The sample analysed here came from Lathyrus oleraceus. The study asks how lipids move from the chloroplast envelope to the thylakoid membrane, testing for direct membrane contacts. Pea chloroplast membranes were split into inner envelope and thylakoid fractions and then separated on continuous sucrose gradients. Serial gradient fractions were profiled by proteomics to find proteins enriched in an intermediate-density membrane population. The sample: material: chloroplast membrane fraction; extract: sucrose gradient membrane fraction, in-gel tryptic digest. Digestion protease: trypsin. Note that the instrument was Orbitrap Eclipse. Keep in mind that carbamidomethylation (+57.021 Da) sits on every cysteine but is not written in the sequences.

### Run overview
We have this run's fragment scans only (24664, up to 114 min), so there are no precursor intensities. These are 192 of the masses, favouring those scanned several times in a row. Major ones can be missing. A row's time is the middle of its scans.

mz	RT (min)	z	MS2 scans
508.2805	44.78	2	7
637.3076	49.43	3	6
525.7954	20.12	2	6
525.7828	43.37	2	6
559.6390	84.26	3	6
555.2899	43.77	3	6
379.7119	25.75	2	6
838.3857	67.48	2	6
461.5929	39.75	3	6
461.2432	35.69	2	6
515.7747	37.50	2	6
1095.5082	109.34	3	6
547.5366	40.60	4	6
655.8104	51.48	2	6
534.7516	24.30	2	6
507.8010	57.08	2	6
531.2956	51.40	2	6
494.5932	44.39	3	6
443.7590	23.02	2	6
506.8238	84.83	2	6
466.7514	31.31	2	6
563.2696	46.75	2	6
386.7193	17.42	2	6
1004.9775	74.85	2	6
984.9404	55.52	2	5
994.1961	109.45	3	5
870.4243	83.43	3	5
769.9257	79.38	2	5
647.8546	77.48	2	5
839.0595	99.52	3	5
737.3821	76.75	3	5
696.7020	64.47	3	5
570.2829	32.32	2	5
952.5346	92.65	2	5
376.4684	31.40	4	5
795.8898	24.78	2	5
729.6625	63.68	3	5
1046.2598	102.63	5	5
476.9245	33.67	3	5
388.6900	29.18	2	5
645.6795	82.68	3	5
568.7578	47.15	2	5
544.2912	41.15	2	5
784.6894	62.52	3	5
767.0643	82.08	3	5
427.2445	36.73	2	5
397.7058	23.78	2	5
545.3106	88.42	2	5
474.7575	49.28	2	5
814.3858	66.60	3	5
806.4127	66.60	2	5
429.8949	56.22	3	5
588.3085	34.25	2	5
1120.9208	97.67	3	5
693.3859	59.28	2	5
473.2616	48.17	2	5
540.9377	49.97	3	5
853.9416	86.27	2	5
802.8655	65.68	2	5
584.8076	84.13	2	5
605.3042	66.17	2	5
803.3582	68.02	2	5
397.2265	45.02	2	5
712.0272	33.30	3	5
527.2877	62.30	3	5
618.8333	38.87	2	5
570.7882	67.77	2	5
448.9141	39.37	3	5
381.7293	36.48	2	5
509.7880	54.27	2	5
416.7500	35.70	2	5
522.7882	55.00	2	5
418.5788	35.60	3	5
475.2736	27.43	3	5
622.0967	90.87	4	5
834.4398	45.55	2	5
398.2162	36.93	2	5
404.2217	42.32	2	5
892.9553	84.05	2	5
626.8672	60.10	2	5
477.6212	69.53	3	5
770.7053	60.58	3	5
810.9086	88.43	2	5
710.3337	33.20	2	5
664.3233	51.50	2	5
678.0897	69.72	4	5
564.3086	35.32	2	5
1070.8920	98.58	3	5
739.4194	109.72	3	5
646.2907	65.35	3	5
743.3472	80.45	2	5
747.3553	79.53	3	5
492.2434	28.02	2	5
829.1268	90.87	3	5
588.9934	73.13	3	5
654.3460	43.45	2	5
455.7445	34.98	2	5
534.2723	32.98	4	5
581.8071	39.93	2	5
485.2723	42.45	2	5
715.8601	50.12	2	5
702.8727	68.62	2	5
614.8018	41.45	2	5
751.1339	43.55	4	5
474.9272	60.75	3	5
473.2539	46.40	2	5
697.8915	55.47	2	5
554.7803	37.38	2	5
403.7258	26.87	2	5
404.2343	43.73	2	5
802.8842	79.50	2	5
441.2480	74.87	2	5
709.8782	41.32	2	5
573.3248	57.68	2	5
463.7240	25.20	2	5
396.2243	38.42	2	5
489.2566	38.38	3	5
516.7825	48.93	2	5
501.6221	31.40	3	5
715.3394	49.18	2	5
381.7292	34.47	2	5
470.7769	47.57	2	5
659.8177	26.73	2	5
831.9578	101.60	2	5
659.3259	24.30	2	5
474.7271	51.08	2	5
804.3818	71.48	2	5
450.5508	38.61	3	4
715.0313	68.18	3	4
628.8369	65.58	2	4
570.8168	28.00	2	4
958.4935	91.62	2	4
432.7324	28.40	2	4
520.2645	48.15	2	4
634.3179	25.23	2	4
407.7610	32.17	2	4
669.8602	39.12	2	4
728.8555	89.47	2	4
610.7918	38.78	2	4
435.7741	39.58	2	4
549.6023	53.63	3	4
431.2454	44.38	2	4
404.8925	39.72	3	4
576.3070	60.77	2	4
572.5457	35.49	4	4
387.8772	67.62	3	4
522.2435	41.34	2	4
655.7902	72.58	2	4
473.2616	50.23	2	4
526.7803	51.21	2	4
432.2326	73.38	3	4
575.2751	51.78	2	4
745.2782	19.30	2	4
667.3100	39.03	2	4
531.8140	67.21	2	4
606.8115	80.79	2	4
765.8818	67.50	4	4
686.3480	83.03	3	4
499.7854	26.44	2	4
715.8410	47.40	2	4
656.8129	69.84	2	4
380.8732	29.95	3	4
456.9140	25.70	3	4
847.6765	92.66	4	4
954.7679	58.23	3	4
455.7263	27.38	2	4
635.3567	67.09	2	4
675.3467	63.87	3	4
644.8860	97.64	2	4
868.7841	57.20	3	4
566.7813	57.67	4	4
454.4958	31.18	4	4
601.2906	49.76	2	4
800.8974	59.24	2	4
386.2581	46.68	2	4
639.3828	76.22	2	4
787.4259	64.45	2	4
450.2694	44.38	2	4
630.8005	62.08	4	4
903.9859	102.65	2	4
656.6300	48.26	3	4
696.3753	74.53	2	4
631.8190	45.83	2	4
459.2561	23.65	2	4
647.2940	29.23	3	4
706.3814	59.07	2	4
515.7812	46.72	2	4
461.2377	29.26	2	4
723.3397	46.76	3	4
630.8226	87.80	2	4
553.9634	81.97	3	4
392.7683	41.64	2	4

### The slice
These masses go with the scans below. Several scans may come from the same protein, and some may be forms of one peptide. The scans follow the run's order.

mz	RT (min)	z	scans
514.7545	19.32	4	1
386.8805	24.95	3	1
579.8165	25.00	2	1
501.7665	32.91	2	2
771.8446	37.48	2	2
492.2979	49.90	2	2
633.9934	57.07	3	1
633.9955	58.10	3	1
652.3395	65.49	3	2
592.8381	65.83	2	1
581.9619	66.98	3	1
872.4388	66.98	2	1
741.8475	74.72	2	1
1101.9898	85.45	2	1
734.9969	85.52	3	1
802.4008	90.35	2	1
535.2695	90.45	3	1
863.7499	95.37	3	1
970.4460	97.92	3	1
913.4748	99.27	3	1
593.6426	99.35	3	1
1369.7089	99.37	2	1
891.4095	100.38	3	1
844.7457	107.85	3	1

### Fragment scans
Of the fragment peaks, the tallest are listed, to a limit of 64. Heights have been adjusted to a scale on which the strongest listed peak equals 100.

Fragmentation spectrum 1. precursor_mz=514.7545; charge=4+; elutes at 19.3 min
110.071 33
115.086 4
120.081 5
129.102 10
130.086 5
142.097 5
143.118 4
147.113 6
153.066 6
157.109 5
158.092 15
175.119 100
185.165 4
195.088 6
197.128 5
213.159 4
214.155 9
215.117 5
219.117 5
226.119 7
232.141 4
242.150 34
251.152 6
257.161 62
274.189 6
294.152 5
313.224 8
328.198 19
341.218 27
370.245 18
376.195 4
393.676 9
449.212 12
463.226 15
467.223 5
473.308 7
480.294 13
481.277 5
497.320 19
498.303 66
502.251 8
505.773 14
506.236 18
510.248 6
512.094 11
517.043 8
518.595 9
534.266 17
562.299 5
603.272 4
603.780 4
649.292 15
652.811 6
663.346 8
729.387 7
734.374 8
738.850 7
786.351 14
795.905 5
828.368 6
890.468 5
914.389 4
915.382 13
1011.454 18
Call: ESIHLTAVGHPQHDASNSR
ID confidence: near certain, 99%
Protein: ARC6 IMS domain-containing protein (KIW84_060142, A0A9D4W021)
What each peak is: 175.12 = y1; 110.07 = Imm-H; 1011.45 = y9; 506.24 = y9^2; 534.27 = y5; 463.23 = y4; 158.09 = y1-NH3; 649.29 = y6; 786.35 = y7; 449.21 = b4-H2O; 393.68 = y7^2; 663.35 = b6-H2O; 734.37 = b7-H2O; 226.12 = int. PQ; 738.85 = y14^2; 510.25 = parent-H2O^4; 251.15 = int. IH; 652.81 = y12^2; 195.09 = int. GH; 890.47 = b9-H2O; 562.30 = b5-H2O; 467.22 = b4; 157.11 = y1-H2O; 376.20 = y3; 603.27 = y11^2

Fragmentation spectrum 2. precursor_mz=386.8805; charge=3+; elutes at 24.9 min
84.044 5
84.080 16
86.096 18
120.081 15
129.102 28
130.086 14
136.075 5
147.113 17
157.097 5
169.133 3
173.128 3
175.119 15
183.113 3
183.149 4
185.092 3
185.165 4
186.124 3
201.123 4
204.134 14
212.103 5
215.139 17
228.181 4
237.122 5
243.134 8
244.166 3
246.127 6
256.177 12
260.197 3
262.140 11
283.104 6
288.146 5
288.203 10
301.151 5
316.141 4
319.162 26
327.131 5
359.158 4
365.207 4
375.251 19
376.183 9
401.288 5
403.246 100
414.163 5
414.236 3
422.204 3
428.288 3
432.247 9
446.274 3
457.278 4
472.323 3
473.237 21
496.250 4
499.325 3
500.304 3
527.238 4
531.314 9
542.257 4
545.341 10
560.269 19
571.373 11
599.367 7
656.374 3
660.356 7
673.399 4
Call: RVFPVSPNDK
ID confidence: near certain, 99%
Protein: ARC6 IMS domain-containing protein (KIW84_060142, A0A9D4W021)
What each peak is: 403.25 = b3; 129.10 = y1-H2O; 473.24 = y4; 375.25 = a3; 560.27 = y5; 147.11 = y1; 84.08 = Imm-K-NH3; 120.08 = b2-NH3^2; 130.09 = y1-NH3; 256.18 = b2; 262.14 = y2; 571.37 = a5; 376.18 = y3; 599.37 = b5; 327.13 = int. PND; 414.16 = int. SPND; 157.10 = int. SP-CO; 212.10 = int. PN; 237.12 = y4^2; 542.26 = y5-H2O; 228.18 = a2; 359.16 = y3-NH3; 185.09 = int. SP; 500.30 = b4

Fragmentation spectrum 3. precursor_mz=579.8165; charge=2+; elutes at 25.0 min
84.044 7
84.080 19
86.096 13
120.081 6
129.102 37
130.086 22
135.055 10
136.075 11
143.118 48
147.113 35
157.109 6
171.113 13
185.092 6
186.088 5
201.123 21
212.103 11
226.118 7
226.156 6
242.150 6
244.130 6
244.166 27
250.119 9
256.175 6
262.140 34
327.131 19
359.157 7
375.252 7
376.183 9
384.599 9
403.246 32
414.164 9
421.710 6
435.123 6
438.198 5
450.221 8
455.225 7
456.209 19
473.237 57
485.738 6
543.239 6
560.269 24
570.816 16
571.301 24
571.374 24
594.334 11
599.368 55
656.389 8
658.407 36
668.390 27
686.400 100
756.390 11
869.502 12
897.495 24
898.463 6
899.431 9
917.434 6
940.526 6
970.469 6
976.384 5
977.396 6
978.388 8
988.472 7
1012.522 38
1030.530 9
Same neutral mass as scan 2, at another charge and at about the same time. Shared peaks include that scan's b2, b3, b5, y1, y2, y3, y4 and y5.
Call: RVFPVSPNDK
ID confidence: near certain, 99%
Protein: ARC6 IMS domain-containing protein (KIW84_060142, A0A9D4W021)
What each peak is: 686.40 = b6; 473.24 = y4; 599.37 = b5; 1012.52 = b9; 129.10 = y1-H2O; 658.41 = a6; 147.11 = y1; 262.14 = y2; 403.25 = b3; 668.39 = b6-H2O; 897.50 = b8; 571.37 = a5; 560.27 = y5; 571.30 = parent-NH3^2; 130.09 = y1-NH3; 456.21 = y4-NH3; 327.13 = int. PND; 84.08 = Imm-K-NH3; 570.82 = parent-H2O^2; 869.50 = a8; 756.39 = y7; 212.10 = int. PN; 376.18 = y3; 414.16 = int. SPND; 359.16 = y3-NH3; 455.23 = y4-H2O; 375.25 = a3; 120.08 = Imm-F; 185.09 = int. SP; 256.18 = b2; 543.24 = y5-NH3; 244.13 = y2-H2O

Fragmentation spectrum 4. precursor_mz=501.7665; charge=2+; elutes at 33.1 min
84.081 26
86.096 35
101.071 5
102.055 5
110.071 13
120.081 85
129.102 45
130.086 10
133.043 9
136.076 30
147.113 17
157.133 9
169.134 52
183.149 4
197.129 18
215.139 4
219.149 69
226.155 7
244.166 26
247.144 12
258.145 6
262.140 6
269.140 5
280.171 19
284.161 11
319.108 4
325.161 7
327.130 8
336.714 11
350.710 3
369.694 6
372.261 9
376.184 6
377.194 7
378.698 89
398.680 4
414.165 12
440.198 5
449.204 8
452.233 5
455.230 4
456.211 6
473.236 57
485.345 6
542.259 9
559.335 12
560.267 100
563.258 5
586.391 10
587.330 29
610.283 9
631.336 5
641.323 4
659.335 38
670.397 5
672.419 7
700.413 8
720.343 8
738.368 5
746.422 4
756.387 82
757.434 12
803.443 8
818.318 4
Compared with scan 3, the neutral mass is about 156.10 Da lighter. The peaks in common include scan 3's y1, y2, y3, y4, y5 and y7. Moved by the same mass: that scan's b3 to 247.14 (b2 here).
Call: VFPVSPNDK
ID confidence: near certain, 99%
Protein: ARC6 IMS domain-containing protein (KIW84_060142, A0A9D4W021)
What each peak is: 560.27 = y5; 378.70 = y7^2; 120.08 = Imm-F; 756.39 = y7; 219.15 = a2; 473.24 = y4; 169.13 = int. PV-CO; 129.10 = y1-H2O; 659.34 = y6; 84.08 = Imm-K-NH3; 197.13 = int. PV; 147.11 = y1; 414.17 = int. SPND; 247.14 = b2; 284.16 = int. PVS; 130.09 = y1-NH3; 542.26 = y5-H2O; 610.28 = int. PVSPND; 327.13 = int. PND; 376.18 = y3; 262.14 = y2; 369.69 = y7-H2O^2; 456.21 = y4-NH3; 452.23 = y8^2; 455.23 = y4-H2O; 641.32 = y6-H2O

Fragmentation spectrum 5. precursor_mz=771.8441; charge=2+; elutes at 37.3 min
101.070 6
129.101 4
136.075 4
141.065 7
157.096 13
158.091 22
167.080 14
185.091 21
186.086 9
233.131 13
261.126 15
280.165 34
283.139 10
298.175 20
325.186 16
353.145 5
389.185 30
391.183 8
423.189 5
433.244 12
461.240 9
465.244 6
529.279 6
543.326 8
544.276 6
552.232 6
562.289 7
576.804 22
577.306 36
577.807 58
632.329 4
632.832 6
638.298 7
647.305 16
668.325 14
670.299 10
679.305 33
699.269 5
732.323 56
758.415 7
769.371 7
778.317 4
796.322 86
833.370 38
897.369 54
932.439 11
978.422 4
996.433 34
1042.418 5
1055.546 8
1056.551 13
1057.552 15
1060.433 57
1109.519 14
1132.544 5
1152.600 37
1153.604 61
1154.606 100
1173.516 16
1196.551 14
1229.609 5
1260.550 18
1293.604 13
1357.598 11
Call: NAPSLYTPM[Oxidation]EM[Oxidation]EK
ID confidence: near certain, 99%
Protein: ARC6 IMS domain-containing protein (KIW84_060142, A0A9D4W021)
What each peak is: 796.32 = y6; 1060.43 = y8; 732.32 = y6-CH4SO; 897.37 = y7; 833.37 = y7-CH4SO; 996.43 = y8-CH4SO; 280.17 = int. PSL-H2O; 679.31 = y11^2; 158.09 = a2; 298.18 = int. PSL; 1260.55 = y10; 1173.52 = y9; 647.31 = y11-CH4SO^2; 1109.52 = y9-CH4SO; 1196.55 = y10-CH4SO; 1293.60 = y11-CH4SO; 1357.60 = y11; 670.30 = y11-H2O^2; 283.14 = b3; 461.24 = int. PSLY; 186.09 = b2; 562.29 = int. PSLYT; 465.24 = b5-H2O; 552.23 = y4; 1042.42 = y8-H2O; 423.19 = y3; 353.15 = b4-NH3; 699.27 = y5; 778.32 = y6-H2O; 129.10 = y1-H2O; 136.08 = Imm-Y

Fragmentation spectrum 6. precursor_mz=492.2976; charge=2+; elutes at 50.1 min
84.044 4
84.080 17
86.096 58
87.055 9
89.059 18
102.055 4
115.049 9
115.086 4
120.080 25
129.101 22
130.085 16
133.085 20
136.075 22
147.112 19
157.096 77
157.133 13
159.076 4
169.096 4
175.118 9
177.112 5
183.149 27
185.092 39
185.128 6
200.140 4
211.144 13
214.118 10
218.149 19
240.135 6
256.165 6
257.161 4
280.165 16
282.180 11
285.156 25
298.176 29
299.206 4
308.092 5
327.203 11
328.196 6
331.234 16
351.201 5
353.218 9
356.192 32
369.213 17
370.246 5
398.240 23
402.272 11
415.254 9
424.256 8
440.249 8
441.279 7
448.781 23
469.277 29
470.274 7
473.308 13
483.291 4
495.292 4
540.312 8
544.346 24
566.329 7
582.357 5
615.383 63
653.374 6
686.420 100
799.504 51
Call: SPLAAAAAIAK
ID confidence: near certain, 99%
Protein: ARC6 IMS domain-containing protein (KIW84_060142, A0A9D4W021)
What each peak is: 686.42 = y8; 157.10 = a2; 615.38 = y7; 86.10 = Imm-L/I; 799.50 = y9; 185.09 = b2; 298.18 = b3; 183.15 = int. PL-CO; 285.16 = int. AAAA; 544.35 = y6; 448.78 = y10^2; 129.10 = y1-H2O; 147.11 = y1; 218.15 = y2; 369.21 = b4; 84.08 = Imm-K-NH3; 331.23 = y3; 280.17 = b3-H2O; 130.09 = y1-NH3; 211.14 = int. PL; 473.31 = y5; 157.13 = int. LA-CO; 282.18 = int. PLA; 327.20 = int. LAAA; 402.27 = y4; 214.12 = int. AAA; 353.22 = int. PLAA; 440.25 = b5; 424.26 = int. PLAAA; 256.17 = int. LAA; 185.13 = int. LA; 351.20 = b4-H2O; 200.14 = y2-H2O; 483.29 = parent-H2O^2; 495.29 = int. PLAAAA

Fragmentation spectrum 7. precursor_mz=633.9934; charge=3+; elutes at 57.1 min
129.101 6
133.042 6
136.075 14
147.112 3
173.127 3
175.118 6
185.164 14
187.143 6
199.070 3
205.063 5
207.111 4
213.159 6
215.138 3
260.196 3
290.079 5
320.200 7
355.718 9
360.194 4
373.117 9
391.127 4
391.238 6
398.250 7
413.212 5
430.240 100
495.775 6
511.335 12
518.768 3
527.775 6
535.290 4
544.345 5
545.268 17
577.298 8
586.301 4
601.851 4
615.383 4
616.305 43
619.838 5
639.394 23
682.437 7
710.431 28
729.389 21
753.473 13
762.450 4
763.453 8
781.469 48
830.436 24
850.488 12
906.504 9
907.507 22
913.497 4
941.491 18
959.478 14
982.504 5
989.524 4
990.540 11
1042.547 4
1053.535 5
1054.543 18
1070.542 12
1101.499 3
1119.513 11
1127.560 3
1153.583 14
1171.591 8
Call: RQILQAACETLADPASR
ID confidence: near certain, 99%
Protein: ARC6 IMS domain-containing protein (KIW84_060142, A0A9D4W021)
What each peak is: 430.24 = y4; 781.47 = b7; 616.31 = y6; 710.43 = b6; 830.44 = y8; 639.39 = b5; 729.39 = y7; 941.49 = b8; 545.27 = y5; 959.48 = y9; 1153.58 = b10-H2O; 753.47 = a7; 511.34 = b4; 1070.54 = b9; 1119.51 = y10; 373.12 = int. CET-H2O; 355.72 = b6^2; 1171.59 = b10; 763.45 = b7-H2O; 577.30 = b10-H2O^2; 398.25 = b3; 320.20 = b5^2; 682.44 = a6; 391.24 = b7^2; 187.14 = int. TL-CO; 133.04 = Imm-C(cam); 175.12 = y1; 290.08 = int. CE; 413.21 = y4-NH3; 391.13 = int. CET; 207.11 = y4-NH3^2; 913.50 = a8; 586.30 = b10^2; 1042.55 = a9; 215.14 = int. TL; 1101.50 = y10-H2O

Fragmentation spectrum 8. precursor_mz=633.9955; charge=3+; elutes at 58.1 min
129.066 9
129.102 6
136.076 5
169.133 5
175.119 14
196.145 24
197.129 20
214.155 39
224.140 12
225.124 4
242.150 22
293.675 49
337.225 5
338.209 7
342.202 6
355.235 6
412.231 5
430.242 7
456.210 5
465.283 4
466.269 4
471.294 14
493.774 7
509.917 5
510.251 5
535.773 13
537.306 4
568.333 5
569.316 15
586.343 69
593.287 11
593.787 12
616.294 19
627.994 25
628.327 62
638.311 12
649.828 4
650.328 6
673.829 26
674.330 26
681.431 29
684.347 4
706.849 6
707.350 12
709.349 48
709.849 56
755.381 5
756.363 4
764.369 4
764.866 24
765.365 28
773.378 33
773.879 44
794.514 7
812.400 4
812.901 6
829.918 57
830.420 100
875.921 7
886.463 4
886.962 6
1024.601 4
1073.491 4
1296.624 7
Call: QILQAACETLADPASRR
ID confidence: near certain, 99%
Protein: ARC6 IMS domain-containing protein (KIW84_060142, A0A9D4W021)
What each peak is: 830.42 = y15^2+i; 586.34 = y5; 628.33 = parent-NH3^3; 829.92 = y15^2; 709.85 = y13^2+i; 293.68 = y5^2; 709.35 = y13^2; 773.88 = y14^2+i; 214.16 = a2; 773.38 = y14^2; 765.37 = y14-NH3^2+i; 674.33 = y12^2+i; 673.83 = y12^2; 627.99 = parent-H2O^3; 764.87 = y14-NH3^2; 242.15 = b2; 569.32 = y5-NH3; 175.12 = y1; 638.31 = y11^2; 224.14 = b2-H2O; 1296.62 = b12-H2O; 493.77 = y9^2; 338.21 = b3-NH3; 355.24 = b3; 886.96 = y16^2+i; 337.23 = b3-H2O; 755.38 = y7-NH3; 412.23 = int. PASR; 568.33 = y5-H2O; 764.37 = y14-H2O^2; 466.27 = b4-NH3; 886.46 = y16^2; 225.12 = b2-NH3; 537.31 = b5-NH3; 465.28 = b4-H2O; 684.35 = y6-NH3

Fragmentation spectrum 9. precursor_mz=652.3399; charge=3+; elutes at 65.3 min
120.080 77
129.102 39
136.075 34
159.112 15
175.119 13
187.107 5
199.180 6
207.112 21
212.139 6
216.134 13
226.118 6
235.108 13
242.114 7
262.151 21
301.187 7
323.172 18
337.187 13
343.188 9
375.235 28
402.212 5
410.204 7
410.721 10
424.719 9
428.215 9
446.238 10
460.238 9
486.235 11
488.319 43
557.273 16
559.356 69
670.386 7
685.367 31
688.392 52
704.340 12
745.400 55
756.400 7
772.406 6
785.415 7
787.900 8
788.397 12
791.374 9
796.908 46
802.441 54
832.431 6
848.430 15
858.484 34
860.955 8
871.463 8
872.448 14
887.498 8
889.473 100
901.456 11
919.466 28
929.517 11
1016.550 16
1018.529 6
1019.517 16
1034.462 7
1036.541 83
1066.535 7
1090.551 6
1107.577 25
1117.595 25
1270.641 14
Call: FSKPPQYAFSNEALISR
ID confidence: near certain, 99%
Protein: ARC6 IMS domain-containing protein (KIW84_060142, A0A9D4W021)
What each peak is: 889.47 = y8; 1036.54 = y9; 120.08 = Imm-F; 559.36 = y5; 802.44 = y7; 688.39 = y6; 796.91 = y14^2; 488.32 = y4; 136.08 = Imm-Y; 685.37 = b6; 375.24 = y3; 919.47 = b8; 1107.58 = y10; 207.11 = a2; 262.15 = y2; 323.17 = int. PPQ; 1019.52 = y9-NH3; 557.27 = int. PPQYA; 848.43 = b7; 872.45 = y8-NH3; 1270.64 = y11; 216.13 = int. SK; 175.12 = y1; 235.11 = b2; 788.40 = y14-NH3^2; 704.34 = int. PPQYAF; 486.24 = int. PPQY; 901.46 = b8-H2O; 428.22 = int. NEAL; 460.24 = b8^2; 424.72 = b7^2; 343.19 = b6^2; 860.96 = y15^2; 787.90 = y14-H2O^2; 871.46 = y8-H2O; 670.39 = y6-H2O; 1066.54 = b9; 785.42 = y7-NH3; 226.12 = int. PQ; 1090.55 = y10-NH3; 1018.53 = y9-H2O

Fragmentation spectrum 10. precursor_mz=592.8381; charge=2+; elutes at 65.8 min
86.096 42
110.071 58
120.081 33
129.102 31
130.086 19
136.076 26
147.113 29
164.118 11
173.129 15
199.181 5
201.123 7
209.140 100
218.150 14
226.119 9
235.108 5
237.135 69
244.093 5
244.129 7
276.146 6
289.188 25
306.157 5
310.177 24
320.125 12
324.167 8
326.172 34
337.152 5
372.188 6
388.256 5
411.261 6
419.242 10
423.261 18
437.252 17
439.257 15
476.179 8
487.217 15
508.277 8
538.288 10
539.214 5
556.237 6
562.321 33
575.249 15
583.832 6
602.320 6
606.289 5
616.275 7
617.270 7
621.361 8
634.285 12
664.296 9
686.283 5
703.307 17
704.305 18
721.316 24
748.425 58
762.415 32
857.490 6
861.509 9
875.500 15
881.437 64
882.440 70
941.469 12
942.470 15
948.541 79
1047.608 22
Call: HVSLPLDLYK
ID confidence: near certain, 99%
Protein: ARC6 IMS domain-containing protein (KIW84_060142, A0A9D4W021)
What each peak is: 209.14 = a2; 948.54 = y8; 237.14 = b2; 748.43 = y6; 110.07 = Imm-H; 86.10 = Imm-L/I; 326.17 = int. PLD; 762.42 = b7; 129.10 = y1-H2O; 147.11 = y1; 136.08 = Imm-Y; 310.18 = y2; 1047.61 = y9; 130.09 = y1-NH3; 423.26 = y3; 437.25 = b4; 439.26 = int. LPLD; 173.13 = int. SL-CO; 875.50 = b8; 538.29 = y4; 419.24 = b4-H2O; 861.51 = y7; 324.17 = b3; 201.12 = int. SL; 602.32 = int. PLDLY; 411.26 = int. SLPL; 857.49 = b8-H2O; 583.83 = parent-H2O^2; 306.16 = b3-H2O

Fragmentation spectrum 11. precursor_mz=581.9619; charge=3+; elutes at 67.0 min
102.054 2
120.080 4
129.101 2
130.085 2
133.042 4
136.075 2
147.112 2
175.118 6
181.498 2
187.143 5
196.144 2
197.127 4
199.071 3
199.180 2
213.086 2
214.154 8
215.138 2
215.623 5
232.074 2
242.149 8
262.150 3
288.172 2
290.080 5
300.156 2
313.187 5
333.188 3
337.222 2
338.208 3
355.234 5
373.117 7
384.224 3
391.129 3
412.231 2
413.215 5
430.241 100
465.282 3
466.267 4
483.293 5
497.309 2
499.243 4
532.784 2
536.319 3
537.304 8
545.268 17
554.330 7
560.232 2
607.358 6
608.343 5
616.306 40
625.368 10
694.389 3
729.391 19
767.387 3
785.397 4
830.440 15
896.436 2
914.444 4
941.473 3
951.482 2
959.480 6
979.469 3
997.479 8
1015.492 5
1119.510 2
Against scan 7, this peptide measures about 156.09 Da lighter. Recurring here: that scan's y1, y4, y5, y6, y7, y8, y9 and y10. Shifted by that mass: scan 7's b3 to 242.15 (b2 here), b4 to 355.23 (b3 here), b5 to 483.29 (b4 here), b6 to 554.33 (b5 here), b7 to 625.37 (b6 here).
Call: QILQAACETLADPASR
ID confidence: near certain, 99%
Protein: ARC6 IMS domain-containing protein (KIW84_060142, A0A9D4W021)
What each peak is: 430.24 = y4; 616.31 = y6; 729.39 = y7; 545.27 = y5; 830.44 = y8; 625.37 = b6; 242.15 = b2; 997.48 = b9-H2O; 537.30 = b5-NH3; 214.15 = a2; 373.12 = int. CET-H2O; 554.33 = b5; 959.48 = y9; 175.12 = y1; 607.36 = b6-H2O; 290.08 = int. CE; 215.62 = y4^2; 187.14 = int. TL-CO; 608.34 = b6-NH3; 313.19 = int. LQA; 1015.49 = b9; 483.29 = b4; 355.23 = b3; 413.22 = y4-NH3; 133.04 = Imm-C(cam); 785.40 = b7; 197.13 = int. TL-H2O; 466.27 = b4-NH3; 914.44 = b8; 262.15 = y2; 465.28 = b4-H2O; 536.32 = b5-H2O; 333.19 = y3; 391.13 = int. CET; 941.47 = y9-H2O; 338.21 = b3-NH3; 767.39 = b7-H2O; 384.22 = int. LQAA; 412.23 = y4-H2O; 102.05 = Imm-E; 215.14 = int. TL; 213.09 = int. DP; 896.44 = b8-H2O; 337.22 = b3-H2O; 232.07 = int. AC; 1119.51 = y10; 300.16 = int. LAD

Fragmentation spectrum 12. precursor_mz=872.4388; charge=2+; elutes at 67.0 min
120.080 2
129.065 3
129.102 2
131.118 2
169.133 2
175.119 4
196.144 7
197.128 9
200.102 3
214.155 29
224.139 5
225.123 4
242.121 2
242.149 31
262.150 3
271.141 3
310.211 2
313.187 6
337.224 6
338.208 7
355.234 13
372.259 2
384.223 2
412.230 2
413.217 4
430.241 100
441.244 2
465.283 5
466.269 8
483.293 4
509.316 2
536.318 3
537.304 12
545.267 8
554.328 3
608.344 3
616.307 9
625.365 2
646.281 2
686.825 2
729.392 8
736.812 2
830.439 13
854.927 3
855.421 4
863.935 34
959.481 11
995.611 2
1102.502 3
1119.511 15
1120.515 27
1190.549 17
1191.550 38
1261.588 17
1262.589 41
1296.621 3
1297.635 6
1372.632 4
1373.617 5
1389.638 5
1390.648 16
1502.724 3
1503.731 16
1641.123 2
The same neutral mass as scan 11, at another charge and at about the same time. The peaks in common include that scan's y2, y4, y5, y6, y7, y8, y9 and y10.
Call: QILQAACETLADPASR
ID confidence: near certain, 99%
Protein: ARC6 IMS domain-containing protein (KIW84_060142, A0A9D4W021)
What each peak is: 430.24 = y4; 863.94 = parent-NH3^2; 242.15 = b2; 214.16 = a2; 1261.59 = y12; 1190.55 = y11; 1119.51 = y10; 830.44 = y8; 355.23 = b3; 537.30 = b5-NH3; 959.48 = y9; 616.31 = y6; 545.27 = y5; 466.27 = b4-NH3; 729.39 = y7; 338.21 = b3-NH3; 337.22 = b3-H2O; 313.19 = int. LQA; 465.28 = b4-H2O; 1389.64 = y13; 224.14 = b2-H2O; 1372.63 = y13-NH3; 175.12 = y1; 483.29 = b4; 413.22 = y4-NH3; 225.12 = b2-NH3; 554.33 = b5; 608.34 = b6-NH3; 200.10 = int. QA; 536.32 = b5-H2O; 1296.62 = b12-H2O; 262.15 = y2; 1502.72 = y14; 271.14 = int. QAA; 412.23 = y4-H2O; 625.37 = b6; 384.22 = int. LQAA

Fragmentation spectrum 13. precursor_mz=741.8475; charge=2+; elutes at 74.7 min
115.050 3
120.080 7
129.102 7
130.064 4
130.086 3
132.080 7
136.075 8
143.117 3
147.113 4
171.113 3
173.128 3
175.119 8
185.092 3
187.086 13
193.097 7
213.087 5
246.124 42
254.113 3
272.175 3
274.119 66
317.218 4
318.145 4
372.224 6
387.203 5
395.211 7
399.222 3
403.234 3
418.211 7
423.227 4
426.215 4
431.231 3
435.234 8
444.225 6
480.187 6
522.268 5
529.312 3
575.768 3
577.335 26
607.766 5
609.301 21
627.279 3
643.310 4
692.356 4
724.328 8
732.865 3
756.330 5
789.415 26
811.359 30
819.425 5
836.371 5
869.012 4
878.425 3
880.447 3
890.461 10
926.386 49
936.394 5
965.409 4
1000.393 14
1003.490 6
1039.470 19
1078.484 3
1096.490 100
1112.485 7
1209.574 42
Call: SWLGLDSDSSPYR
ID confidence: near certain, 99%
Protein: ARC6 IMS domain-containing protein (KIW84_060142, A0A9D4W021)
What each peak is: 1096.49 = y10; 274.12 = b2; 926.39 = y8; 1209.57 = y11; 246.12 = a2; 811.36 = y7; 609.30 = y5; 1039.47 = y9; 175.12 = y1; 724.33 = y6; 136.08 = Imm-Y; 435.23 = y3; 418.21 = y3-NH3; 444.23 = b4; 387.20 = b3; 522.27 = y4; 426.22 = b4-H2O; 1078.48 = y10-H2O; 143.12 = int. LG-CO; 399.22 = int. LGLD; 171.11 = int. LG; 185.09 = int. SP

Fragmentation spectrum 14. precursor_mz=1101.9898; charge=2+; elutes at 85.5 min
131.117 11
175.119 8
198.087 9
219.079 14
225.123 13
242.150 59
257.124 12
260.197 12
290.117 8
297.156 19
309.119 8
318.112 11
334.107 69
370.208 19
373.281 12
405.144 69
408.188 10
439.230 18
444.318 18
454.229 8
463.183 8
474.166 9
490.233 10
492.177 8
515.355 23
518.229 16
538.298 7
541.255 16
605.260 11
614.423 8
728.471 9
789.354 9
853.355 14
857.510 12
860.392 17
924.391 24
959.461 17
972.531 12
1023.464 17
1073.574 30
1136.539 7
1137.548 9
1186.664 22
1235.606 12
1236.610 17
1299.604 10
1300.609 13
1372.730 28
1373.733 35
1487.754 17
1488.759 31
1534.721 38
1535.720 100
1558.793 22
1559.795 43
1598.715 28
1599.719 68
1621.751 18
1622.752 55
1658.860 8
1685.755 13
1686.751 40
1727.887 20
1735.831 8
Call: DAM[Oxidation]ALSPSDYIVACEM[Oxidation]LER
ID confidence: near certain, 99%
Protein: ARC6 IMS domain-containing protein (KIW84_060142, A0A9D4W021)
What each peak is: 334.11 = b3; 405.14 = b4; 1534.72 = y13-CH4SO; 1598.72 = y13; 924.39 = y7; 1621.75 = y14-CH4SO; 1236.61 = y10-CH4SO+i; 1023.46 = y8; 860.39 = y7-CH4SO; 959.46 = y8-CH4SO; 518.23 = b5; 853.36 = y6; 1300.61 = y10+i; 1685.76 = y14; 1235.61 = y10-CH4SO; 605.26 = b6; 1299.60 = y10; 490.23 = a5; 1137.55 = y9+i; 789.35 = b8; 175.12 = y1; 463.18 = int. PSDY; 454.23 = b5-CH4SO; 290.12 = int. AM[Oxidation]A; 1136.54 = y9

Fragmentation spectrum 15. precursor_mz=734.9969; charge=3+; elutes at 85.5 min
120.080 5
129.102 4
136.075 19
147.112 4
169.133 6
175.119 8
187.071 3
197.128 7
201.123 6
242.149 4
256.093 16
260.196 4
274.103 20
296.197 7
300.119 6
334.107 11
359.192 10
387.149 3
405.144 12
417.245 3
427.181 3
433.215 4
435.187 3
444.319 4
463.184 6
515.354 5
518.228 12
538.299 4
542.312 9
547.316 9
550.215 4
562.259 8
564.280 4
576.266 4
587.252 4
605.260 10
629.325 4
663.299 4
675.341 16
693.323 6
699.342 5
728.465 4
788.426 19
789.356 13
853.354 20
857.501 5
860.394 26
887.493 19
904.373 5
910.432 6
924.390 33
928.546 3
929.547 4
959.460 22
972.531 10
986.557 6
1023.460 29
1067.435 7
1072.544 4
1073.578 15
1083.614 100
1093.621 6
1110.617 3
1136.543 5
Same neutral mass as scan 14, at another charge and at about the same time. The peaks in common include scan 14's b4, b5, b6, y1, y6, y7, y8 and y9.
Call: DAM[Oxidation]ALSPSDYIVACEM[Oxidation]LER
ID confidence: near certain, 99%
Protein: ARC6 IMS domain-containing protein (KIW84_060142, A0A9D4W021)
What each peak is: 924.39 = y7; 1023.46 = y8; 860.39 = y7-CH4SO; 959.46 = y8-CH4SO; 853.35 = y6; 136.08 = Imm-Y; 789.36 = y6-CH4SO; 518.23 = b5; 405.14 = b4; 334.11 = b3; 605.26 = b6; 175.12 = y1; 1067.44 = b10; 693.32 = y5; 463.18 = int. PSDY; 300.12 = int. PSD; 1136.54 = y9; 904.37 = b9; 564.28 = y4; 576.27 = int. PSDYI; 629.33 = y5-CH4SO; 1072.54 = y9-CH4SO; 587.25 = b6-H2O; 387.15 = int. SPSD; 427.18 = y6^2; 417.25 = y3; 187.07 = b2

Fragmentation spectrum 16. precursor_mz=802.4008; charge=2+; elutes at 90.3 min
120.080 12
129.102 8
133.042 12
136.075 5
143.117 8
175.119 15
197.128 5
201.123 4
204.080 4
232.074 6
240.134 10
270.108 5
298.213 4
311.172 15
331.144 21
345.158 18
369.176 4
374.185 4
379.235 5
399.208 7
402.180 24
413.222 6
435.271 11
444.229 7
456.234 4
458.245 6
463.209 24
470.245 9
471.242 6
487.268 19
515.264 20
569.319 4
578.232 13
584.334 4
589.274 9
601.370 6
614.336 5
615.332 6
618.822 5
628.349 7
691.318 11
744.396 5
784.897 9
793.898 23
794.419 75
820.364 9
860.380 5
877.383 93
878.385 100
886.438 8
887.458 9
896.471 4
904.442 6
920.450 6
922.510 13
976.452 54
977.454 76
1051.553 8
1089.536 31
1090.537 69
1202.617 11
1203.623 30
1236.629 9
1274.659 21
Call: GLCALLVGELDQCR
ID confidence: near certain, 99%
Protein: ARC6 IMS domain-containing protein (KIW84_060142, A0A9D4W021)
What each peak is: 878.39 = y7+i; 877.38 = y7; 976.45 = y8; 1089.54 = y9; 463.21 = y3; 402.18 = b4; 331.14 = b3; 515.26 = b5; 487.27 = a5; 345.16 = int. LCA; 175.12 = y1; 578.23 = y4; 133.04 = Imm-C(cam); 691.32 = y5; 1202.62 = y10; 820.36 = y6; 143.12 = a2; 628.35 = b6; 458.25 = int. LCAL; 374.19 = a4; 298.21 = int. ALL

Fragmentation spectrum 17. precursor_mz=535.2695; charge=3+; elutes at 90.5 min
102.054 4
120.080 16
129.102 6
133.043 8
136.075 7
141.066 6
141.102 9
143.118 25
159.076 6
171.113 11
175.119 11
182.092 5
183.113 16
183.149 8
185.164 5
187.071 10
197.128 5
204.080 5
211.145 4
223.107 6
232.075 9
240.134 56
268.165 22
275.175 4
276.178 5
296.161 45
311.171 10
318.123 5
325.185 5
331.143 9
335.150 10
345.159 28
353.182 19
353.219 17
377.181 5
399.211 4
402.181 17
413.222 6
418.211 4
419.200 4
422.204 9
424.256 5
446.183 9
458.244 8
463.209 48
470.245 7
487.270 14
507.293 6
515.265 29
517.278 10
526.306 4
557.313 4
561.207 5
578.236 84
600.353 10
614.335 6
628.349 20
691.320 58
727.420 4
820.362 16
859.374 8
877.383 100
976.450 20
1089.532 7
Same neutral mass as scan 16, at another charge and at about the same time. The peaks in common include scan 16's y1, y3, y4, y5, y6, y7, y8 and y9.
Call: GLCALLVGELDQCR
ID confidence: near certain, 99%
Protein: ARC6 IMS domain-containing protein (KIW84_060142, A0A9D4W021)
What each peak is: 877.38 = y7; 578.24 = y4; 691.32 = y5; 463.21 = y3; 515.27 = b5; 345.16 = int. LCA; 143.12 = a2; 628.35 = b6; 976.45 = y8; 402.18 = b4; 820.36 = y6; 487.27 = a5; 171.11 = b2; 175.12 = y1; 335.15 = y2; 187.07 = int. GE; 600.35 = a6; 446.18 = y3-NH3; 232.08 = int. CA; 331.14 = b3; 133.04 = Imm-C(cam); 859.37 = y7-H2O; 458.24 = int. LCAL; 1089.53 = y9; 159.08 = int. GE-CO; 561.21 = y4-NH3; 204.08 = int. CA-CO; 318.12 = y2-NH3; 102.05 = Imm-E; 727.42 = b7

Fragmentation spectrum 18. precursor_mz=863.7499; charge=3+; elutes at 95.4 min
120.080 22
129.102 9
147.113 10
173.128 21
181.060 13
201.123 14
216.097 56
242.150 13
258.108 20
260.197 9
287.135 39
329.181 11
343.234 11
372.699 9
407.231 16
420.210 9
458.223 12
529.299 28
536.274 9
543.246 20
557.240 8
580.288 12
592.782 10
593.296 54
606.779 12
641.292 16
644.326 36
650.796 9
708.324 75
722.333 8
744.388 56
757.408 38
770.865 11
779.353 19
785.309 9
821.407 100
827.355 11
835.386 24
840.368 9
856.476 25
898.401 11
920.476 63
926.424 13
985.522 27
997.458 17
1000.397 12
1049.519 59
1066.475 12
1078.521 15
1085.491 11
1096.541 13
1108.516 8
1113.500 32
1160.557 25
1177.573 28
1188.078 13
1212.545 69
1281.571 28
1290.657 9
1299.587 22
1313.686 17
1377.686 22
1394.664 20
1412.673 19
Call: SQAFGPDHCLVSLQEVLDGEM[Oxidation]LK
ID confidence: near certain, 99%
Protein: ARC6 IMS domain-containing protein (KIW84_060142, A0A9D4W021)
What each peak is: 821.41 = y7; 708.32 = y6; 1212.55 = b11; 920.48 = y8; 1049.52 = y9; 216.10 = b2; 593.30 = y5; 287.14 = b3; 757.41 = y7-CH4SO; 644.33 = y6-CH4SO; 1281.57 = b12-H2O; 529.30 = y5-CH4SO; 1177.57 = y10; 985.52 = y9-CH4SO; 1160.56 = y10-NH3; 856.48 = y8-CH4SO; 835.39 = b15^2; 1377.69 = y12; 1299.59 = b12; 120.08 = Imm-F; 173.13 = int. SL-CO; 258.11 = int. QE; 1394.66 = b13-H2O; 1412.67 = b13; 1313.69 = y12-CH4SO; 641.29 = b12-H2O^2; 407.23 = y3; 1078.52 = y19^2; 201.12 = int. SL; 242.15 = int. LQ; 1000.40 = b9; 606.78 = b11^2; 580.29 = y10-H2O^2; 458.22 = int. SLQE; 770.87 = b14^2; 329.18 = int. SLQ; 343.23 = y3-CH4SO; 147.11 = y1; 129.10 = y1-H2O; 260.20 = y2; 1290.66 = y11; 536.27 = y4; 840.37 = b8; 557.24 = b10^2; 722.33 = int. PDHCLV

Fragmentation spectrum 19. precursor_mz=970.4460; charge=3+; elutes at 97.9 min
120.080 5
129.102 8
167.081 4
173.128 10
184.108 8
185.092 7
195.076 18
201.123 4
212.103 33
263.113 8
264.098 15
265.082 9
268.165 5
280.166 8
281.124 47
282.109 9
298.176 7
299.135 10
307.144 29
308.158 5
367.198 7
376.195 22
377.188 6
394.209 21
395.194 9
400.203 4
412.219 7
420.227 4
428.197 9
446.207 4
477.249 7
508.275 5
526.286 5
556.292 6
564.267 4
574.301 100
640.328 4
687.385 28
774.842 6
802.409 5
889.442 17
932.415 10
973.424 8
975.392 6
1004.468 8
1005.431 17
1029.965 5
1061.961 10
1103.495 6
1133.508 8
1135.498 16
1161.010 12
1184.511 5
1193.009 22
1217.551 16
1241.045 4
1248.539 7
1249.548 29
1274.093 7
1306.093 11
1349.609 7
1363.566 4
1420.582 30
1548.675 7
Call: NPSIIDFIM[Oxidation]ENAKGDDEDSDLPGLCK
ID confidence: near certain, 99%
Protein: ARC6 IMS domain-containing protein (KIW84_060142, A0A9D4W021)
What each peak is: 574.30 = y5; 281.12 = b3-H2O; 212.10 = b2; 1420.58 = y13; 1249.55 = y22^2; 307.14 = y2; 687.39 = y6; 1193.01 = y21^2; 394.21 = b4-H2O; 195.08 = b2-NH3; 889.44 = y8; 1005.43 = y18^2; 1135.50 = y20^2; 1217.55 = y22-CH4SO^2; 1161.01 = y21-CH4SO^2; 1306.09 = y23^2; 299.14 = b3; 173.13 = int. SI-CO; 1061.96 = y19^2; 395.19 = b4-NH3; 282.11 = b3-NH3; 428.20 = int. PGLC; 129.10 = y1-H2O; 184.11 = a2; 280.17 = int. PSI-H2O; 1133.51 = y10; 1004.47 = y9; 973.42 = y18-CH4SO^2; 477.25 = y4; 1548.68 = y14; 1248.54 = y11; 298.18 = int. PSI; 185.09 = int. PS; 1274.09 = y23-CH4SO^2; 412.22 = b4; 1349.61 = y24^2; 1103.50 = y20-CH4SO^2; 774.84 = y14^2; 802.41 = y7; 1029.97 = y19-CH4SO^2; 508.28 = b5-NH3; 120.08 = Imm-F; 526.29 = int. PSIID; 1184.51 = y21-NH3^2; 268.17 = int. LPG; 420.23 = y3; 201.12 = int. SI; 640.33 = b6; 1241.05 = y22-NH3^2; 1363.57 = y12; 167.08 = int. PS-H2O

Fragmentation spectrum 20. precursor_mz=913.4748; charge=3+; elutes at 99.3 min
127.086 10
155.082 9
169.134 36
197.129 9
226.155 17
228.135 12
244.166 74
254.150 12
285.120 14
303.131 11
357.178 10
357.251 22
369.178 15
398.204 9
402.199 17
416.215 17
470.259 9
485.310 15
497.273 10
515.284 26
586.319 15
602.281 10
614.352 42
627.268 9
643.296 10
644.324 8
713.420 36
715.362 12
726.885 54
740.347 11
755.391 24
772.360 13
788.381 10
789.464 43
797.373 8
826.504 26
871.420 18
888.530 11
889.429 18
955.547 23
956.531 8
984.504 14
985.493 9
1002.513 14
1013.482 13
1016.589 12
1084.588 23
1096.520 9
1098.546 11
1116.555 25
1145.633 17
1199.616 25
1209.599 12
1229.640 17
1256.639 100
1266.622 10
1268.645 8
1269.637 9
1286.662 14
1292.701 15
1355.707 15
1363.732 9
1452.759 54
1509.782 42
Call: VSGSAIASDTINLGPVGDEELVEQLPK
ID confidence: near certain, 99%
Protein: ARC6 IMS domain-containing protein (KIW84_060142, A0A9D4W021)
What each peak is: 1256.64 = y11; 244.17 = y2; 726.89 = y13^2; 1452.76 = y13; 614.35 = y5; 1509.78 = y14; 169.13 = int. PV-CO; 713.42 = y6; 515.28 = b6; 826.50 = y7; 1116.56 = b12; 1199.62 = y10; 755.39 = y14^2; 1084.59 = y9; 955.55 = y8; 357.25 = y3; 889.43 = b10; 871.42 = b10-H2O; 1229.64 = b13; 226.16 = y2-H2O; 402.20 = b5; 1355.71 = y12; 485.31 = y4; 586.32 = b7; 369.18 = int. PVGD; 1286.66 = b14; 1002.51 = b11; 984.50 = b11-H2O; 228.14 = int. IN; 254.15 = int. GPV; 1098.55 = b12-H2O; 303.13 = int. SGSA; 497.27 = b6-H2O; 788.38 = b9; 357.18 = int. VEQ; 127.09 = int. GP-CO; 470.26 = int. LVEQ; 155.08 = int. GP; 1269.64 = b14-NH3; 197.13 = int. PV; 1268.65 = b14-H2O

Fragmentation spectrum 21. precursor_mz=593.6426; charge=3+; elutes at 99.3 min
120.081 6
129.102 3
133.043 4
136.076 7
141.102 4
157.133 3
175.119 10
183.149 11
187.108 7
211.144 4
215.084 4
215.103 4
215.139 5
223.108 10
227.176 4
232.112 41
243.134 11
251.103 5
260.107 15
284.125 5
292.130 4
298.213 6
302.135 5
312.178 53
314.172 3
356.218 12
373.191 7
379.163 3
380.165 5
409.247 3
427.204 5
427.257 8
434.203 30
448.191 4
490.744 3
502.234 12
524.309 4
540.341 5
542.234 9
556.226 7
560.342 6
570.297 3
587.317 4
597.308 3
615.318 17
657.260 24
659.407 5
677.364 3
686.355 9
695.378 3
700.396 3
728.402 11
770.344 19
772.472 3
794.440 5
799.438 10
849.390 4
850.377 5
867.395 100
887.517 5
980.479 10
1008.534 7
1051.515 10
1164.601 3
Call: CVLELLALPLDDDHR
ID confidence: near certain, 99%
Protein: ARC6 IMS domain-containing protein (KIW84_060142, A0A9D4W021)
What each peak is: 867.40 = y7; 312.18 = y2; 232.11 = a2; 434.20 = y7^2; 657.26 = y5; 770.34 = y6; 615.32 = b5; 260.11 = b2; 356.22 = int. LEL; 502.23 = b4; 243.13 = int. LE; 728.40 = b6; 183.15 = int. LP-CO; 175.12 = y1; 1051.52 = y9; 799.44 = b7; 980.48 = y8; 542.23 = y4; 427.26 = int. ELLA; 373.19 = b3; 556.23 = int. PLDDD; 298.21 = int. LLA; 850.38 = y7-NH3; 427.20 = y3; 215.14 = int. LE-CO; 849.39 = y7-H2O; 211.14 = int. LP; 227.18 = int. LL; 133.04 = a1; 490.74 = y8^2; 597.31 = b5-H2O; 1164.60 = y10
Probable second peptide in the scan: VPTPNVSVVDLVVQVSK (3+, m/z 594.01): 560.34 = y5; 659.41 = y6; 695.38 = b7; 794.44 = b8; 887.52 = y8; 1008.53 = b10

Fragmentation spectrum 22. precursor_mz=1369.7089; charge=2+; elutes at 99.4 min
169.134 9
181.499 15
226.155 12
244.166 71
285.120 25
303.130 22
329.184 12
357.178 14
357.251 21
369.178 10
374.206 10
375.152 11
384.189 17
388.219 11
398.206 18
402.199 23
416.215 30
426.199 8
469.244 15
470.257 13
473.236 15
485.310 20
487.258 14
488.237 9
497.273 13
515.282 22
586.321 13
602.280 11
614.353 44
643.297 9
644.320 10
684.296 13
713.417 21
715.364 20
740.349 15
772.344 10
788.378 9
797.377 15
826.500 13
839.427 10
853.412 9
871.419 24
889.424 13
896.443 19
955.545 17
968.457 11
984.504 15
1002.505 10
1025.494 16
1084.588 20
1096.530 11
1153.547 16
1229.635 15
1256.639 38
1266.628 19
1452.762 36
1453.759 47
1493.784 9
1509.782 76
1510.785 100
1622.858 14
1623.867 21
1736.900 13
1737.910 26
The same neutral mass as scan 20, in a different charge state and at about the same time. The peaks in common include scan 20's y5, y6, y7, y8, y9, y11, y13 and y14.
Call: VSGSAIASDTINLGPVGDEELVEQLPK
ID confidence: near certain, 99%
Protein: ARC6 IMS domain-containing protein (KIW84_060142, A0A9D4W021)
What each peak is: 1510.79 = y14+i; 1509.78 = y14; 244.17 = y2; 1453.76 = y13+i; 614.35 = y5; 1256.64 = y11; 1452.76 = y13; 1737.91 = y16+i; 871.42 = b10-H2O; 402.20 = b5; 303.13 = int. SGSA; 515.28 = b6; 357.25 = y3; 1623.87 = y15+i; 713.42 = y6; 1084.59 = y9; 485.31 = y4; 955.55 = y8; 384.19 = b5-H2O; 1229.64 = b13; 984.50 = b11-H2O; 1622.86 = y15; 357.18 = int. VEQ; 889.42 = b10; 497.27 = b6-H2O; 470.26 = int. LVEQ; 586.32 = b7; 1736.90 = y16; 826.50 = y7; 329.18 = int. TIN; 226.16 = y2-H2O; 375.15 = int. ASDT; 374.21 = a5; 1002.51 = b11; 369.18 = int. PVGD; 788.38 = b9

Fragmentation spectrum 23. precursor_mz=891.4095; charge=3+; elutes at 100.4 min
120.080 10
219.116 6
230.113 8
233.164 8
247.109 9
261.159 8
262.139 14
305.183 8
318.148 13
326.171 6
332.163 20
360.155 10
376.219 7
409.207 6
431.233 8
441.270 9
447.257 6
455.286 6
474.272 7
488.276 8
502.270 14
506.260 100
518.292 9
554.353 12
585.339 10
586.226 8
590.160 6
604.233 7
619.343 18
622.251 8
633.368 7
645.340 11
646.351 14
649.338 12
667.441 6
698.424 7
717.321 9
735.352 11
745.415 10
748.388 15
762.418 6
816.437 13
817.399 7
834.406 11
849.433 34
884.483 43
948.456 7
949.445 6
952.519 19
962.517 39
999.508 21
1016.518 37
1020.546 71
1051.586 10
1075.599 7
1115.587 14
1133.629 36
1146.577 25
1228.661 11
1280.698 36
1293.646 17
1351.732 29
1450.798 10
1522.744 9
Call: EYNQSLVDDDEDSSILTEIPFDK
ID confidence: very likely, 90%
Protein: ARC6 IMS domain-containing protein (KIW84_060142, A0A9D4W021)
What each peak is: 506.26 = y4; 962.52 = y8; 849.43 = y7; 619.34 = y5; 748.39 = y6; 262.14 = y2; 120.08 = Imm-F; 360.16 = int. PFD; 717.32 = b6-H2O; 622.25 = b5; 1075.60 = y9; 604.23 = b5-H2O; 409.21 = y3
Probable second peptide in the scan: LAM[Oxidation]VAFLGFAVQAAATGK (2+, m/z 891.49): 305.18 = y3; 332.16 = b3; 376.22 = y4; 431.23 = b4; 447.26 = y5; 502.27 = b5; 518.29 = y6; 646.35 = y7; 649.34 = b6; 745.42 = y8; 762.42 = b7; 1020.55 = y11; 1133.63 = y12; 1280.70 = y13; 1351.73 = y14; 1450.80 = y15

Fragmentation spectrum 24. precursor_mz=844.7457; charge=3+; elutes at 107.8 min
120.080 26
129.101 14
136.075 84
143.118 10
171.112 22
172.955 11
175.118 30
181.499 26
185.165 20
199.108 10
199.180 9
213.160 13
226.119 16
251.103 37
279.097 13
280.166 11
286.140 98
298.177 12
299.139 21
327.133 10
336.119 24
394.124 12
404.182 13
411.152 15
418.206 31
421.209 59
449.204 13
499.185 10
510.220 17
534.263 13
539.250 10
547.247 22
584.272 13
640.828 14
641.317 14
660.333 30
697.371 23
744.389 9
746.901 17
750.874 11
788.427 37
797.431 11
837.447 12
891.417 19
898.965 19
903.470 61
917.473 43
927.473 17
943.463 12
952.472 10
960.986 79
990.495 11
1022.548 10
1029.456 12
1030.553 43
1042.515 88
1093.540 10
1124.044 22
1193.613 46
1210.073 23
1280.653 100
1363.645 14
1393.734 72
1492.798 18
Call: LGDYYDDPTVLSYLEKLEGADR
ID confidence: near certain, 99%
Protein: ARC6 IMS domain-containing protein (KIW84_060142, A0A9D4W021)
What each peak is: 1280.65 = y11; 286.14 = b3; 1042.52 = y18^2; 136.08 = Imm-Y; 960.99 = y17^2; 1393.73 = y12; 903.47 = y16^2; 421.21 = a4; 1193.61 = y10; 1030.55 = y9; 917.47 = y8; 788.43 = y7; 251.10 = int. SY; 418.21 = y4; 660.33 = y6; 175.12 = y1; 336.12 = int. GDY; 1210.07 = y21^2; 697.37 = y12^2; 171.11 = b2; 1124.04 = y19^2; 547.25 = y5; 299.14 = int. YY-CO; 185.17 = int. VL-CO; 1492.80 = y13; 746.90 = y13^2; 640.83 = y11^2; 449.20 = b4; 279.10 = int. DY; 213.16 = int. VL; 837.45 = y15-NH3^2; 394.12 = int. YDD; 298.18 = int. PTV; 797.43 = y14^2; 280.17 = int. PTV-H2O; 199.11 = int. PT; 952.47 = y17-NH3^2; 499.19 = int. GDYY; 143.12 = a2; 327.13 = int. YY

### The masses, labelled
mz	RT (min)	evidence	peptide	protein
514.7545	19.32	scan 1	ESIHLTAVGHPQHDASNSR	ARC6 IMS domain-containing protein (A0A9D4W021)
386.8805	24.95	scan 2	RVFPVSPNDK	ARC6 IMS domain-containing protein (A0A9D4W021)
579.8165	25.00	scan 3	RVFPVSPNDK	ARC6 IMS domain-containing protein (A0A9D4W021)
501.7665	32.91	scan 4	VFPVSPNDK	ARC6 IMS domain-containing protein (A0A9D4W021)
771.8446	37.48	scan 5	NAPSLYTPM[Oxidation]EM[Oxidation]EK	ARC6 IMS domain-containing protein (A0A9D4W021)
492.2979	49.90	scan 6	SPLAAAAAIAK	ARC6 IMS domain-containing protein (A0A9D4W021)
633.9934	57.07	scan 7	RQILQAACETLADPASR	ARC6 IMS domain-containing protein (A0A9D4W021)
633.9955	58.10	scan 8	QILQAACETLADPASRR	ARC6 IMS domain-containing protein (A0A9D4W021)
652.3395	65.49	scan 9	FSKPPQYAFSNEALISR	ARC6 IMS domain-containing protein (A0A9D4W021)
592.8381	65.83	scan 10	HVSLPLDLYK	ARC6 IMS domain-containing protein (A0A9D4W021)
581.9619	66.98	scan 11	QILQAACETLADPASR	ARC6 IMS domain-containing protein (A0A9D4W021)
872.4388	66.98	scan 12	QILQAACETLADPASR	ARC6 IMS domain-containing protein (A0A9D4W021)
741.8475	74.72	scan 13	SWLGLDSDSSPYR	ARC6 IMS domain-containing protein (A0A9D4W021)
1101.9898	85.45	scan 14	DAM[Oxidation]ALSPSDYIVACEM[Oxidation]LER	ARC6 IMS domain-containing protein (A0A9D4W021)
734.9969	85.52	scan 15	DAM[Oxidation]ALSPSDYIVACEM[Oxidation]LER	ARC6 IMS domain-containing protein (A0A9D4W021)
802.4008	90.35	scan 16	GLCALLVGELDQCR	ARC6 IMS domain-containing protein (A0A9D4W021)
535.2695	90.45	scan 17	GLCALLVGELDQCR	ARC6 IMS domain-containing protein (A0A9D4W021)
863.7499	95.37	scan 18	SQAFGPDHCLVSLQEVLDGEM[Oxidation]LK	ARC6 IMS domain-containing protein (A0A9D4W021)
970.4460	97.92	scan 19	NPSIIDFIM[Oxidation]ENAKGDDEDSDLPGLCK	ARC6 IMS domain-containing protein (A0A9D4W021)
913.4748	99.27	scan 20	VSGSAIASDTINLGPVGDEELVEQLPK	ARC6 IMS domain-containing protein (A0A9D4W021)
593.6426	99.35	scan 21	CVLELLALPLDDDHR	ARC6 IMS domain-containing protein (A0A9D4W021)
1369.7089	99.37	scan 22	VSGSAIASDTINLGPVGDEELVEQLPK	ARC6 IMS domain-containing protein (A0A9D4W021)
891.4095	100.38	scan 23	EYNQSLVDDDEDSSILTEIPFDK	ARC6 IMS domain-containing protein (A0A9D4W021)
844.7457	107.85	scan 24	LGDYYDDPTVLSYLEKLEGADR	ARC6 IMS domain-containing protein (A0A9D4W021)

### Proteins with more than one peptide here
- Scans 1, 2, 3, 4, 5, 6, 7, 8, 9, 10, 11, 12, 13, 14, 15, 16, 17, 18, 19, 20, 21, 22, 23 and 24: 19 peptides of ARC6 IMS domain-containing protein (KIW84_060142, A0A9D4W021). These scans cover residues 84-93, 114-171, 222-240, 272-286, 391-403, 413-465, 489-521, 543-552, 640-666, 684-706 and 751-769 of its 794 residues.